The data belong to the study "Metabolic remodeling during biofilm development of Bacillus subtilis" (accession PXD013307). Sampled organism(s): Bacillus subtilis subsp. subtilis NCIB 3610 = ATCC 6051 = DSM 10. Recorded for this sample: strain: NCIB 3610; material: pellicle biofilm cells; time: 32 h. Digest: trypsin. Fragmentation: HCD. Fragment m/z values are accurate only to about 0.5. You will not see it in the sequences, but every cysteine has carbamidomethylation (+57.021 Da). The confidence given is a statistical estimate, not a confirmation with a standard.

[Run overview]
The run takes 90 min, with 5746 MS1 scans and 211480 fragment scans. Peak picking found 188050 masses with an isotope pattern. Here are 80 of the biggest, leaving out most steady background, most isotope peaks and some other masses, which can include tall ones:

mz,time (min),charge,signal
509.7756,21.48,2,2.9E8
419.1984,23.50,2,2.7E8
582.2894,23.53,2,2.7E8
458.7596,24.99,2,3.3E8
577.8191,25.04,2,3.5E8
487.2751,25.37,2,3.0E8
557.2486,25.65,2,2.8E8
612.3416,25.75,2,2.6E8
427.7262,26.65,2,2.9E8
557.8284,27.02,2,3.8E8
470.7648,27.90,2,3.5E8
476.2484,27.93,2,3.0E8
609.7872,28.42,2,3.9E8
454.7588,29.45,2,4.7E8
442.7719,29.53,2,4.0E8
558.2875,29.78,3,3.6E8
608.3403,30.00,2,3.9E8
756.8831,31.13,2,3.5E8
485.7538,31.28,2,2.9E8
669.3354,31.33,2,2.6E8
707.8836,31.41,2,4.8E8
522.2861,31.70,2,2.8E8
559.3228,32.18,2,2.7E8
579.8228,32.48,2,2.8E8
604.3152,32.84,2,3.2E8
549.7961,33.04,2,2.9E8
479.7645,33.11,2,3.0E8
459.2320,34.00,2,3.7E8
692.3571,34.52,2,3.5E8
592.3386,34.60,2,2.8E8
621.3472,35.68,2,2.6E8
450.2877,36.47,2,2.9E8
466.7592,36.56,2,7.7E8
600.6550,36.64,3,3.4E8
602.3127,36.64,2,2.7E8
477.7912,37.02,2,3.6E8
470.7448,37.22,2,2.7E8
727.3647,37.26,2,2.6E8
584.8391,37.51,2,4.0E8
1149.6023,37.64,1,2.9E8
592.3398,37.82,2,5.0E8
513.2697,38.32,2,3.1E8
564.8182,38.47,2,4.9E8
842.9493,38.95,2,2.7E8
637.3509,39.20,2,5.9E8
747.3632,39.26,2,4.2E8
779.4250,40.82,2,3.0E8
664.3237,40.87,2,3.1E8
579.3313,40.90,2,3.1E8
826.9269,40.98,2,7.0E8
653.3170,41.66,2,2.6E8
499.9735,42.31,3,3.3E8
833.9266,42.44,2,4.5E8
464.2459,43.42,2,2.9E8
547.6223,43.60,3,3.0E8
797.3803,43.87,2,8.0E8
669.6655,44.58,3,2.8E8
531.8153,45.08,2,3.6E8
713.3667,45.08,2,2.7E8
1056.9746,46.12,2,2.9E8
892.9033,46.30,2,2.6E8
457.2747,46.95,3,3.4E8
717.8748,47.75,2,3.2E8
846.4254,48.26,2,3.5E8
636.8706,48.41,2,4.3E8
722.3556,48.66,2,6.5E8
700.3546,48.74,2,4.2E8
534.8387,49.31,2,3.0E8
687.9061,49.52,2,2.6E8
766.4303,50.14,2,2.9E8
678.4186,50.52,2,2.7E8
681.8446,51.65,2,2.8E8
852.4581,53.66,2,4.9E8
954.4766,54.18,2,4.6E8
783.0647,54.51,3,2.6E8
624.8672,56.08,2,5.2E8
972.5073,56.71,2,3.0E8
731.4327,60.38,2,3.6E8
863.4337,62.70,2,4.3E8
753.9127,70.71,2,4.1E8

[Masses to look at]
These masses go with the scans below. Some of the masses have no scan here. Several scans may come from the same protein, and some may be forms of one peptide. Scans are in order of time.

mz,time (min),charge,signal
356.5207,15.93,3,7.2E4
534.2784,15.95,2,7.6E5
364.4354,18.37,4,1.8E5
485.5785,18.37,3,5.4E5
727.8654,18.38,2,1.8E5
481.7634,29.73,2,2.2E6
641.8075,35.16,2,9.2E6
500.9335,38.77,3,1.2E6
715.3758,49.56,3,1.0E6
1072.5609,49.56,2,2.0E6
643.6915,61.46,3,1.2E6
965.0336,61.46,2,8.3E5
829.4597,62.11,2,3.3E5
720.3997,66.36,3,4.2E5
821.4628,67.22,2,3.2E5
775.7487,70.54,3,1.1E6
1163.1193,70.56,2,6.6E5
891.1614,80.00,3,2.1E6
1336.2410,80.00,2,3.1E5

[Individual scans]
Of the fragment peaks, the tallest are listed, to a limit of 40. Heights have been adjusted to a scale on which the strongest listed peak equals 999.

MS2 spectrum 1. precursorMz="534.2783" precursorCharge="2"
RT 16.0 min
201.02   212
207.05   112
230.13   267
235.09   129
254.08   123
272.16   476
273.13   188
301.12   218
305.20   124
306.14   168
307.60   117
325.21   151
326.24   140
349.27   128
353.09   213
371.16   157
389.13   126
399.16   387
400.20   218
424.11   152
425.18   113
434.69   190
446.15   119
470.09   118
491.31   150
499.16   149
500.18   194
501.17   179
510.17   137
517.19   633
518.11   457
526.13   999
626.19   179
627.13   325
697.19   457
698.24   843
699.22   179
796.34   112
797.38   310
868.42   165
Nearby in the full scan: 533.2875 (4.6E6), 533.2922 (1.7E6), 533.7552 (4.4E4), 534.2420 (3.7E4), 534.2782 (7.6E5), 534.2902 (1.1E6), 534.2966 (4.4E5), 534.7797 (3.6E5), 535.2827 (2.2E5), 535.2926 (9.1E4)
Peak identities:
  399.16 y(3)+ +HDK
  626.19 y(5)+ +VQ
  697.19 y(6)+ +A
  349.27 y(6)++
  796.34 y(7)+ +V
  201.02 b(2)+ +EA
  272.16 b(3)+ +A
  371.16 b(4)+ +V
  510.17 y(4)-NH3+
  254.08 b(3)-H2O+
  353.09 b(4)-H2O+
  424.11 b(5)-H2O+
  526.13 parent-NH3++
Best hit: EAAVAVQHDK (confidence 0.99)
From: Plipastatin synthase subunit A (ppsA, P39845)

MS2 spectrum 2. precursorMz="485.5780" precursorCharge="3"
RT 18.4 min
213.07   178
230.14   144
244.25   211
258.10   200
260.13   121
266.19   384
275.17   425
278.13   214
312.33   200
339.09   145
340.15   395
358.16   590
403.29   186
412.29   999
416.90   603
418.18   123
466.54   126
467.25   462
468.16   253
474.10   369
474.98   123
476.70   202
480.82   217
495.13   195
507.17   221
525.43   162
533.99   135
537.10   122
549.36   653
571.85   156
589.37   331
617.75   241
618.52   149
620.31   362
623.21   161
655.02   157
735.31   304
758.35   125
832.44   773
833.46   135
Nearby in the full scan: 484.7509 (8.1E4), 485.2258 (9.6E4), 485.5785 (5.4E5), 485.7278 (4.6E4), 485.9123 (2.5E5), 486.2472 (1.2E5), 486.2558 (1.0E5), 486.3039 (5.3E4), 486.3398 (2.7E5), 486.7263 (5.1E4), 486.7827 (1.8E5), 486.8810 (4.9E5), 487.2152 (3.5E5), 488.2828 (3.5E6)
Peak identities:
  278.13 y(2)+ +MK
  507.17 y(4)+ +TQ
  620.31 y(5)+ +L
  735.31 y(6)+ +D
  832.44 y(7)+ +P
  416.90 y(7)++
  480.82 y(8)++ +K
  549.36 y(9)++ +H
  617.75 y(10)++ +H
  412.29 y(10)+++
  358.16 b(3)+ +GYH
  495.13 b(4)+ +H
  623.21 b(5)+ +K
  312.33 b(5)++
  418.18 b(7)++ +PD
  525.43 b(9)++ +LT
  589.37 b(10)++ +Q
  655.02 b(11)++ +M
  260.13 y(2)-H2O+
  340.15 b(3)-H2O+
  833.46 y(7)+ isotope
Best hit: GYHHKPDLTQMK (confidence 0.99)
From: Plipastatin synthase subunit A (ppsA, P39845)

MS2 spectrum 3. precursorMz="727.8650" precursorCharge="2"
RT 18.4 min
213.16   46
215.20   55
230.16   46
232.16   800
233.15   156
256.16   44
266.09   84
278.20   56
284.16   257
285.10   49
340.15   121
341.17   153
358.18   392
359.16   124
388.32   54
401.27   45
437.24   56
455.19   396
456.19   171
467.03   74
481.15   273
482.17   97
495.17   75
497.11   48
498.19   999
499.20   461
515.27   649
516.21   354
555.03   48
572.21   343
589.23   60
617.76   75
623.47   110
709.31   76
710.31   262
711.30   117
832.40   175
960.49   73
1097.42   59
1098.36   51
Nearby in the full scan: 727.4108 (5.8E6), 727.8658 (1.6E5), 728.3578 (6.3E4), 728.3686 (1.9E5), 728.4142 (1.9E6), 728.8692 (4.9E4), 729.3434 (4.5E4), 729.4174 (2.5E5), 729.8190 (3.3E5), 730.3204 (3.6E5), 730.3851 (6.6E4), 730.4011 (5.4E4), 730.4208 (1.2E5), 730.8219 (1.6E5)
The same neutral mass as scan 2, at another charge and at about the same time. The peaks in common include that scan's b(3)+, b(4)+, b(5)+, y(2)+, y(7)+, y(8)++ and y(10)++.
Peak identities:
  278.20 y(2)+ +MK
  832.40 y(7)+
  960.49 y(8)+ +K
  481.15 y(8)++
  1097.42 y(9)+ +H
  617.76 y(10)++ +H
  358.18 b(3)+ +GYH
  495.17 b(4)+ +H
  623.47 b(5)+ +K
  388.32 y(3)-H2O+
  340.15 b(3)-H2O+
  341.17 b(3)-NH3+
  467.03 a(4)+
  359.16 b(3)+ isotope
  1098.36 y(9)+ isotope
Best hit: GYHHKPDLTQMK (confidence 0.90)
From: Plipastatin synthase subunit A (ppsA, P39845)

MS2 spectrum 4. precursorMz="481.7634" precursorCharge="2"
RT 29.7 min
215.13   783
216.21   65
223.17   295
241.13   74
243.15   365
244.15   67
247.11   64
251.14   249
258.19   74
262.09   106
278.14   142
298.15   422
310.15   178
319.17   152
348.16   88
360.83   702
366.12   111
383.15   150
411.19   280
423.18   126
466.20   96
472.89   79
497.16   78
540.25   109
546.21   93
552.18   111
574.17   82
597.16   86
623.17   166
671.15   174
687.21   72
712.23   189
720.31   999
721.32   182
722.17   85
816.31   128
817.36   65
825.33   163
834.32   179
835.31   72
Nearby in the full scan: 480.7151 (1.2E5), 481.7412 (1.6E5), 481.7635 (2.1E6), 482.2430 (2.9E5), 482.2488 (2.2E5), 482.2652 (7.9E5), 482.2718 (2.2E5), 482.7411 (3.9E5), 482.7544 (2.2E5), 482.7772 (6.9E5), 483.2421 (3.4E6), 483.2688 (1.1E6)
Peak identities:
  310.15 y(2)+ +YK
  423.18 y(3)+ +I
  552.18 y(4)+ +E
  623.17 y(5)+ +A
  720.31 y(6)+ +P
  360.83 y(6)++
  243.15 b(2)+ +LE
  411.19 b(4)+ +PA
  540.25 b(5)+ +E
  816.31 b(7)+ +IY
  215.13 a(2)+
  472.89 parent-H2O++
  721.32 y(6)+ isotope
  817.36 b(7)+ isotope
Best hit: LEPAEIYK (confidence 0.99)
From: Plipastatin synthase subunit A (ppsA, P39845)

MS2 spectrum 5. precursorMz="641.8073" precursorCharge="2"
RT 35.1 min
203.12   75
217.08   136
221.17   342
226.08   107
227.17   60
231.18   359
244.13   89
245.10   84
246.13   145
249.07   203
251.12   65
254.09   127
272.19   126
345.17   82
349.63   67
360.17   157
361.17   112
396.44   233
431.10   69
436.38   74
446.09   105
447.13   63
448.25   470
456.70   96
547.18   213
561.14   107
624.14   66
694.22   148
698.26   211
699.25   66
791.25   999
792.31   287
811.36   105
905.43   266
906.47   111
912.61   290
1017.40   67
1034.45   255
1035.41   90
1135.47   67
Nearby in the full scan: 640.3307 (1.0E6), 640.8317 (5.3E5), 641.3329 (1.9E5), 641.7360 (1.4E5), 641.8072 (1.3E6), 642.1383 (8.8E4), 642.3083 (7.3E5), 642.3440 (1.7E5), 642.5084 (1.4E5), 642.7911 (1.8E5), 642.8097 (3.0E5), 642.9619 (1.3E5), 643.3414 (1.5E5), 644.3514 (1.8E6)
Peak identities:
  361.17 y(3)+ +GER
  448.25 y(4)+ +S
  547.18 y(5)+ +V
  694.22 y(6)+ +F
  791.25 y(7)+ +P
  396.44 y(7)++
  905.43 y(8)+ +N
  1034.45 y(9)+ +E
  1135.47 y(10)+ +T
  249.07 b(2)+ +FT
  431.10 y(4)-NH3+
  1017.40 y(9)-NH3+
  231.18 b(2)-H2O+
  360.17 b(3)-H2O+
  221.17 a(2)+
  792.31 y(7)+ isotope
  906.47 y(8)+ isotope
  1035.41 y(9)+ isotope
Best hit: FTENPFVSGER (confidence 0.99)
From: Plipastatin synthase subunit A (ppsA, P39845)

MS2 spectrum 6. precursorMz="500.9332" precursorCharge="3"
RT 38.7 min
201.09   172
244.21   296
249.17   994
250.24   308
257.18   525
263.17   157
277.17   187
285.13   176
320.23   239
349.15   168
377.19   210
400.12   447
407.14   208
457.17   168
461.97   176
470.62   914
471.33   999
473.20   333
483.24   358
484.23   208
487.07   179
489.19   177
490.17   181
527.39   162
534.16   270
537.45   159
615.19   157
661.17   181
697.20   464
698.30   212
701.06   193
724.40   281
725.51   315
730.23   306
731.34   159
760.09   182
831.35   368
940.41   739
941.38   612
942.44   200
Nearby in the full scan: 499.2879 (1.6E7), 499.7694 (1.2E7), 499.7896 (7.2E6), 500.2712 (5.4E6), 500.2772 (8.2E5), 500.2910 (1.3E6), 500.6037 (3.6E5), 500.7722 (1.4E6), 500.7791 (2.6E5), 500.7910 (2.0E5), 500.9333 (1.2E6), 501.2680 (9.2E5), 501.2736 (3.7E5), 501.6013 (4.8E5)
Peak identities:
  244.21 y(2)+ +PK
  407.14 y(3)+ +Y
  615.19 y(5)+ +AH
  730.23 y(6)+ +D
  940.41 y(8)+ +PI
  470.62 y(8)++
  527.39 y(9)++ +I
  285.13 b(4)+
  377.19 b(8)-H2O++
  731.34 y(6)+ isotope
Best hit: AGGVYIPIDAHYPK (confidence 0.99)
From: Plipastatin synthase subunit A (ppsA, P39845)

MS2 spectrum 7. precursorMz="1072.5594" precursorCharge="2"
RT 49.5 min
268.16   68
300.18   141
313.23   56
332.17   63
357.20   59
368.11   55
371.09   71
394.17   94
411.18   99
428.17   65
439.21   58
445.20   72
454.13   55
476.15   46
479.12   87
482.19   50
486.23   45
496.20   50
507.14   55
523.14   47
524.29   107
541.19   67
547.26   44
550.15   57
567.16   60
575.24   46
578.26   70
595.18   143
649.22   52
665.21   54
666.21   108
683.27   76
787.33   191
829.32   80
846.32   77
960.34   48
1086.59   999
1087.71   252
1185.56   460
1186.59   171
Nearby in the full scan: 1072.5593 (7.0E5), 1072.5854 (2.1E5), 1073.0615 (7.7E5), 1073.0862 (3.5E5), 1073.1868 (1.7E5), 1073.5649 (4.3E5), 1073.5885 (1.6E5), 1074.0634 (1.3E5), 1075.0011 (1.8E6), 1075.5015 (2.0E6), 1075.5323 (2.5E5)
Peak identities:
  787.33 y(7)+
  1086.59 y(10)+ +PSD
  1185.56 y(11)+ +V
  300.18 b(3)+ +NGQ
  371.09 b(4)+ +A
  428.17 b(5)+ +G
  541.19 b(6)+ +L
  683.27 b(8)+ +AA
  846.32 b(9)+ +Y
  411.18 b(5)-NH3+
  523.14 b(6)-H2O+
  524.29 b(6)-NH3+
  595.18 b(7)-NH3+
  665.21 b(8)-H2O+
  666.21 b(8)-NH3+
  829.32 b(9)-NH3+
  1087.71 y(10)+ isotope
  1186.59 y(11)+ isotope
Best hit: NGQAGLAAYIVPSDVNTNALR (confidence 0.90)
From: Plipastatin synthase subunit A (ppsA, P39845)

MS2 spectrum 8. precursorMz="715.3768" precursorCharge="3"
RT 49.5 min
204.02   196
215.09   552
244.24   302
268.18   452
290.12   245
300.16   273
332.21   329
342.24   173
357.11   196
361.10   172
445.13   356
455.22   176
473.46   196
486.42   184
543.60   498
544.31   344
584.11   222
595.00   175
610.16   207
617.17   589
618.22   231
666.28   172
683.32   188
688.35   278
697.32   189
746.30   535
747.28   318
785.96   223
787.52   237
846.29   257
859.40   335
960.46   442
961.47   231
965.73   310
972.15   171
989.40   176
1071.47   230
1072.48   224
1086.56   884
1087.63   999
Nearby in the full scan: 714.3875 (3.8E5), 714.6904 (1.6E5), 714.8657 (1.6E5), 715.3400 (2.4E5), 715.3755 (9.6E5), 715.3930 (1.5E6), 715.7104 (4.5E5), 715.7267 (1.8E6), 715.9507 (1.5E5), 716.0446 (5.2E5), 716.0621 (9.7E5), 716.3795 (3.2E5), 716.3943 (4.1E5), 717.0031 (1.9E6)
Same neutral mass as scan 7, in a different charge state and at about the same time. Shared peaks include that scan's b(3)+, b(8)+, b(9)+, y(7)+ and y(10)+.
Peak identities:
  688.35 y(6)+
  787.52 y(7)+ +V
  989.40 y(9)+ +SD
  1086.56 y(10)+ +P
  543.60 y(10)++
  859.40 y(16)++
  300.16 b(3)+ +NGQ
  683.32 b(8)+
  846.29 b(9)+ +Y
  785.96 b(16)++
  455.22 y(4)-H2O+
  666.28 b(8)-NH3+
  342.24 y(3)-NH3+ or b(8)++
Best hit: NGQAGLAAYIVPSDVNTNALR (confidence 0.90)
From: Plipastatin synthase subunit A (ppsA, P39845)

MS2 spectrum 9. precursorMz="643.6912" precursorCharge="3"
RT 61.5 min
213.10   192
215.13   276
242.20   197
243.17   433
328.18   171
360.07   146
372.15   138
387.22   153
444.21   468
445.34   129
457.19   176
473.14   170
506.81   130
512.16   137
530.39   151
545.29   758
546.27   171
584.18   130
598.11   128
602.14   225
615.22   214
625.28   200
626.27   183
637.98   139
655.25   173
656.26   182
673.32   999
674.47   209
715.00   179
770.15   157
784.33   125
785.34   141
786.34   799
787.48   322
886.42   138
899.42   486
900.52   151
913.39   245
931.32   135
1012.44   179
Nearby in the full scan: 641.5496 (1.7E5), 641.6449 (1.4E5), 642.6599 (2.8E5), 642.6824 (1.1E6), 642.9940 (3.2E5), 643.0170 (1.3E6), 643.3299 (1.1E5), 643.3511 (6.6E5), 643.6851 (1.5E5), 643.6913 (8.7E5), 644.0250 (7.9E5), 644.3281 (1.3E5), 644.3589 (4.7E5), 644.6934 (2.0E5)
Peak identities:
  387.22 y(3)+ +LVR
  444.21 y(4)+ +G
  545.29 y(5)+ +T
  673.32 y(6)+ +Q
  786.34 y(7)+ +L
  899.42 y(8)+ +L
  243.17 b(2)+ +IE
  473.14 b(4)+ +TE
  602.14 b(5)+ +E
  931.32 b(8)+ +IES
  656.26 y(6)-NH3+
  784.33 y(14)-H2O++
  584.18 b(5)-H2O+
  457.19 b(8)-H2O++
  1012.44 b(9)-H2O+
  506.81 b(9)-H2O++
  215.13 a(2)+
  655.25 y(6)-H2O+ or y(12)-H2O++
  637.98 parent-H2O+++
  445.34 y(4)+ isotope
  546.27 y(5)+ isotope
  674.47 y(6)+ isotope
  787.48 y(7)+ isotope
  900.52 y(8)+ isotope
Best hit: IETEEIESVLLQTGLVR (confidence 0.99)
From: Plipastatin synthase subunit A (ppsA, P39845)

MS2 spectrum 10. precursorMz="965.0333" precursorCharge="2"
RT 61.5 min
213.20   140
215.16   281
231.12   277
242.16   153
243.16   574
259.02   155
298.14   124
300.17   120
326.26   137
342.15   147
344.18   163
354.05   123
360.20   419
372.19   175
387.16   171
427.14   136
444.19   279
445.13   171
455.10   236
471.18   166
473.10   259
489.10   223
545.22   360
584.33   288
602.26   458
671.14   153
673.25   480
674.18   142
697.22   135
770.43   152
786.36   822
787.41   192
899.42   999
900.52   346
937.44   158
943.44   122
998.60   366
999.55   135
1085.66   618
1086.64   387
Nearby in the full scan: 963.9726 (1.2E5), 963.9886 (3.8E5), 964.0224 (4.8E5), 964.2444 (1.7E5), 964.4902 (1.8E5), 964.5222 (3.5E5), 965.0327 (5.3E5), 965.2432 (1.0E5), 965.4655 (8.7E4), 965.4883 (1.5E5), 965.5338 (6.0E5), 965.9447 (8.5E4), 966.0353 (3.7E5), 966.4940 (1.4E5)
The same neutral mass as scan 9, at another charge and at about the same time. The peaks in common include scan 9's b(4)+, b(5)+, y(3)+, y(4)+, y(5)+, y(6)+, y(7)+ and y(8)+.
Peak identities:
  387.16 y(3)+ +LVR
  444.19 y(4)+ +G
  545.22 y(5)+ +T
  673.25 y(6)+ +Q
  786.36 y(7)+ +L
  899.42 y(8)+ +L
  998.60 y(9)+ +V
  1085.66 y(10)+ +S
  243.16 b(2)+ +IE
  344.18 b(3)+ +T
  473.10 b(4)+ +E
  602.26 b(5)+ +E
  427.14 y(4)-NH3+
  326.26 b(3)-H2O+
  455.10 b(4)-H2O+
  584.33 b(5)-H2O+
  697.22 b(6)-H2O+
  215.16 a(2)+
  674.18 y(6)+ isotope
  787.41 y(7)+ isotope
  900.52 y(8)+ isotope
  999.55 y(9)+ isotope
  1086.64 y(10)+ isotope
Best hit: IETEEIESVLLQTGLVR (confidence 0.99)
From: Plipastatin synthase subunit A (ppsA, P39845)

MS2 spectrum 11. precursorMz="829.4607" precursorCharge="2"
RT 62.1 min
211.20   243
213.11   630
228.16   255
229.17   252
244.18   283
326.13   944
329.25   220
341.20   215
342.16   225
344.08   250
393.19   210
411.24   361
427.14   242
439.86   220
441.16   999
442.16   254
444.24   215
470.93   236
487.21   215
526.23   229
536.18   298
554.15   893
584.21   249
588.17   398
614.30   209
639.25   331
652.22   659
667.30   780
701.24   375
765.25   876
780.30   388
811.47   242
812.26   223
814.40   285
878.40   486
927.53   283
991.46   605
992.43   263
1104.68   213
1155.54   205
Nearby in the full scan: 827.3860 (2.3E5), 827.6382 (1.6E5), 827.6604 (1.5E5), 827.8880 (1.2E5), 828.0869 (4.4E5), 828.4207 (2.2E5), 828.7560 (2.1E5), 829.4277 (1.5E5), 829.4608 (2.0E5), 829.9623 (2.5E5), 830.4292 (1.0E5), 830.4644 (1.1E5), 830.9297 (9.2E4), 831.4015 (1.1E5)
Peak identities:
  393.19 y(3)+ +M(ox)VK
  652.22 y(6)+ +GSD
  765.25 y(7)+ +L
  878.40 y(8)+ +I
  439.86 y(8)++
  991.46 y(9)+ +L
  1104.68 y(10)+ +I
  211.20 b(2)+ +LP
  326.13 b(3)+ +D
  554.15 b(5)+ +LD
  667.30 b(6)+ +I
  780.30 b(7)+ +L
  228.16 y(2)-H2O+
  487.21 y(9)-H2O++
  536.18 b(5)-H2O+
  411.24 a(4)+
  526.23 a(5)+
  992.43 y(9)+ isotope
Best hit: LPDLDILILGSDM(ox)VK (confidence 0.99)
From: Plipastatin synthase subunit A (ppsA, P39845)

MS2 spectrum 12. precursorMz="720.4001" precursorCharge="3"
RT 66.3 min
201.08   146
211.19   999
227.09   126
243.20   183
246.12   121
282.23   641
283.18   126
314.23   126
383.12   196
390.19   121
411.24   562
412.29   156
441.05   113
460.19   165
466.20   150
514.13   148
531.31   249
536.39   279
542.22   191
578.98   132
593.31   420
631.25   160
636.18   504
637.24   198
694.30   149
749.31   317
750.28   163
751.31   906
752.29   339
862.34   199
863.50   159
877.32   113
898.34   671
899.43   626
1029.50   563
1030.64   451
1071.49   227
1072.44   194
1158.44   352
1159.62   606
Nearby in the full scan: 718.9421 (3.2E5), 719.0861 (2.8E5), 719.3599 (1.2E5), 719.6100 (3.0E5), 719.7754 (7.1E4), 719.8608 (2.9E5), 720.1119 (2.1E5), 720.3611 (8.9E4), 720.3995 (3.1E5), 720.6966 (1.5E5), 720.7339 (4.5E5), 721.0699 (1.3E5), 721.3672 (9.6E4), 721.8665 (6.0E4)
Peak identities:
  246.12 y(2)+ +VK
  578.98 y(5)+ +SDM
  636.18 y(6)+ +G
  749.31 y(7)+ +L
  862.34 y(8)+ +I
  243.20 b(2)+ +NQ
  390.19 b(3)+ +F
  631.25 b(5)+ +KL
  1071.49 b(9)+
  536.39 b(9)++
  593.31 b(10)++ or y(11)-H2O++
  637.24 y(6)+ isotope
  750.28 y(7)+ isotope
  1072.44 b(9)+ isotope
Best hit: NQFKLPDLDILILGSDMVK (confidence 0.99)
From: Plipastatin synthase subunit A (ppsA, P39845)

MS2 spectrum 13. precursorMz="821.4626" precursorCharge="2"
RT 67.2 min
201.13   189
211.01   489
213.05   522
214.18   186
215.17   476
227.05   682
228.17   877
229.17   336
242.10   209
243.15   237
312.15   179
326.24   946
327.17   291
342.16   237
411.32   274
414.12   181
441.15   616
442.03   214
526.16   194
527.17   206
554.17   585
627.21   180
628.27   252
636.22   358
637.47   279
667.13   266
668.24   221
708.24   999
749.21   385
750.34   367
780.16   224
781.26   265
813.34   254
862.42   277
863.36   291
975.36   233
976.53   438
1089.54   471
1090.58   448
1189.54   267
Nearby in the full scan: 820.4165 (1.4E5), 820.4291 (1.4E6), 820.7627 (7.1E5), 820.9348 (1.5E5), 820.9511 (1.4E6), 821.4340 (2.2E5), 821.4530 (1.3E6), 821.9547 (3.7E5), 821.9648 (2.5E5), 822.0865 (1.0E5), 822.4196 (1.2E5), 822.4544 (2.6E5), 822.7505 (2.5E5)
Compared with scan 11, this peptide measures about 16.00 Da lighter. The peaks in common include scan 11's b(2)+, b(3)+, b(5)+, b(6)+ and b(7)+. Shifted by that mass: scan 11's y(6)+ to 636.22, y(7)+ to 749.21, y(8)+ to 862.42, y(9)+ to 975.36.
Peak identities:
  636.22 y(6)+
  749.21 y(7)+ +L
  862.42 y(8)+ +I
  975.36 y(9)+ +L
  211.01 b(2)+ +LP
  326.24 b(3)+ +D
  554.17 b(5)+ +LD
  667.13 b(6)+ +I
  780.16 b(7)+ +L
  228.17 y(2)-H2O+
  411.32 a(4)+
  526.16 a(5)+
Best hit: LPDLDILILGSDMVK (confidence 0.99)
From: Plipastatin synthase subunit A (ppsA, P39845)

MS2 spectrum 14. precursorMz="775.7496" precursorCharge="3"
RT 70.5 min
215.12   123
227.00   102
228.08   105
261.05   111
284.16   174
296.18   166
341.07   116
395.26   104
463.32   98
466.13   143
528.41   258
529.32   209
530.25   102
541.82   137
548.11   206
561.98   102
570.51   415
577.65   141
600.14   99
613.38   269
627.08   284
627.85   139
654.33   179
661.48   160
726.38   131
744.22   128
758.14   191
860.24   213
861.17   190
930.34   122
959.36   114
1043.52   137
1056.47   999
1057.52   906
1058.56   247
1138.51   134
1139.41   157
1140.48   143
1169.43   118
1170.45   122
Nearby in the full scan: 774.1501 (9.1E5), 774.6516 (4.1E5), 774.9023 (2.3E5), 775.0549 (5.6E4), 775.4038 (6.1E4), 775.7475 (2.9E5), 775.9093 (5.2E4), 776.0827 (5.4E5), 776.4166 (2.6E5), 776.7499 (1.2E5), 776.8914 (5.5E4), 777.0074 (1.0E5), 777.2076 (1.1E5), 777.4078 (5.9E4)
Peak identities:
  600.14 y(4)+
  860.24 y(6)+ +ME
  959.36 y(7)+ +V
  1056.47 y(8)+ +P
  1169.43 y(9)+ +I
  215.12 b(2)+ +IT
  661.48 b(6)+
  930.34 b(9)+ +TPA
  1043.52 b(10)+ +L
  296.18 b(3)-H2O+
Best hit: ITVMESTPALIIPVMEYVYR (confidence 0.90)
From: Plipastatin synthase subunit A (ppsA, P39845)

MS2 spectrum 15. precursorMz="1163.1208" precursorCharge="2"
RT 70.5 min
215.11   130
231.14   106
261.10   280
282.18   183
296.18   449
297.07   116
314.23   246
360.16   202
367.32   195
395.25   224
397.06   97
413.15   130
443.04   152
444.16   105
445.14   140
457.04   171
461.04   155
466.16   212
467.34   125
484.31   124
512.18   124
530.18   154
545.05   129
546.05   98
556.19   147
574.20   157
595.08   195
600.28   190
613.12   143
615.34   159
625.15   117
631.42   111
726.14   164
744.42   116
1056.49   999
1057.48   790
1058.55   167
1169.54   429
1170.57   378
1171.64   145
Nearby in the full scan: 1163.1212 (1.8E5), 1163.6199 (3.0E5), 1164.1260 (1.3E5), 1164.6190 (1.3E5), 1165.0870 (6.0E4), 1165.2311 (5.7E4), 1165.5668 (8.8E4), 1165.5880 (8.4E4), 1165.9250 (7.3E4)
The same neutral mass as scan 14, at another charge and at about the same time. The peaks in common include scan 14's b(2)+, y(4)+, y(8)+ and y(9)+.
Peak identities:
  600.28 y(4)+
  1056.49 y(8)+
  1169.54 y(9)+ +I
  215.11 b(2)+ +IT
  314.23 b(3)+ +V
  445.14 b(4)+ +M
  574.20 b(5)+ +E
  296.18 b(3)-H2O+
  556.19 b(5)-H2O+
  744.42 b(7)-H2O+
  1057.48 y(8)+ isotope
  1170.57 y(9)+ isotope
Best hit: ITVMESTPALIIPVMEYVYR (confidence 0.90)
From: Plipastatin synthase subunit A (ppsA, P39845)

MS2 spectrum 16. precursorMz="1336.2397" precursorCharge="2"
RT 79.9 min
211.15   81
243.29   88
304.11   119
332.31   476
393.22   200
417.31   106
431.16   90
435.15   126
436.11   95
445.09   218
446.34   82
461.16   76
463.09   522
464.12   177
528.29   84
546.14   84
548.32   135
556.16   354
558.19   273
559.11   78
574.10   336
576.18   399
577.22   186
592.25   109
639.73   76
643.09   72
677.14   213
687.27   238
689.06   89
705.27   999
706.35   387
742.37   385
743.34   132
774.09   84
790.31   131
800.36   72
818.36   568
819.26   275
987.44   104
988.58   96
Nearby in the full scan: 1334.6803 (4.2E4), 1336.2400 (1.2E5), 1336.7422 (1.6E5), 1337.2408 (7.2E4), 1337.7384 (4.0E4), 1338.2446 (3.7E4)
Peak identities:
  431.16 y(4)+
  742.37 y(7)+ +PLT
  987.44 y(9)+ +NM
  574.10 b(5)+
  705.27 b(6)+ +M
  818.36 b(7)+ +I
  639.73 y(12)-H2O++
  393.22 b(4)-H2O+
  556.16 b(5)-H2O+
  687.27 b(6)-H2O+
  800.36 b(7)-H2O+
  546.14 a(5)+
  790.31 a(7)+
  706.35 b(6)+ isotope
  743.34 y(7)+ isotope
  819.26 b(7)+ isotope
Best hit: ELPAYMIPAYLIPLVNMPLTLNGK (confidence 0.90)
From: Plipastatin synthase subunit A (ppsA, P39845)

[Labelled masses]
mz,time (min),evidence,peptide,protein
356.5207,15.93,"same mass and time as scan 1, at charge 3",EAAVAVQHDK,ppsA
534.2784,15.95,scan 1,EAAVAVQHDK,ppsA
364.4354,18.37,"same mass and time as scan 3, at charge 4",GYHHKPDLTQMK,ppsA
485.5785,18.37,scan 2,GYHHKPDLTQMK,ppsA
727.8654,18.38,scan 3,GYHHKPDLTQMK,ppsA
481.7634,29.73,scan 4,LEPAEIYK,ppsA
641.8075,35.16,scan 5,FTENPFVSGER,ppsA
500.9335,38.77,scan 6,AGGVYIPIDAHYPK,ppsA
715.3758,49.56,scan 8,NGQAGLAAYIVPSDVNTNALR,ppsA
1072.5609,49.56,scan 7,NGQAGLAAYIVPSDVNTNALR,ppsA
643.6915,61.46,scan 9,IETEEIESVLLQTGLVR,ppsA
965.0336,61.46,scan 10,IETEEIESVLLQTGLVR,ppsA
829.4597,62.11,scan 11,LPDLDILILGSDM(ox)VK,ppsA
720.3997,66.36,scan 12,NQFKLPDLDILILGSDMVK,ppsA
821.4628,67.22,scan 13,LPDLDILILGSDMVK,ppsA
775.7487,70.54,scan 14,ITVMESTPALIIPVMEYVYR,ppsA
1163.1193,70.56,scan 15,ITVMESTPALIIPVMEYVYR,ppsA
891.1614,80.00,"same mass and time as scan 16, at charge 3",ELPAYMIPAYLIPLVNMPLTLNGK,ppsA
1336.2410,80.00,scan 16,ELPAYMIPAYLIPLVNMPLTLNGK,ppsA

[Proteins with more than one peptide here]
- Scans 1, 2, 3, 4, 5, 6, 7, 8, 9, 10, 11, 12, 13, 14, 15 and 16: 11 peptides of Plipastatin synthase subunit A (ppsA, P39845). These scans cover residues 1570-1583, 1720-1727, 1734-1772, 1857-1879, 1912-1959 and 1965-1988 of its 2561 residues.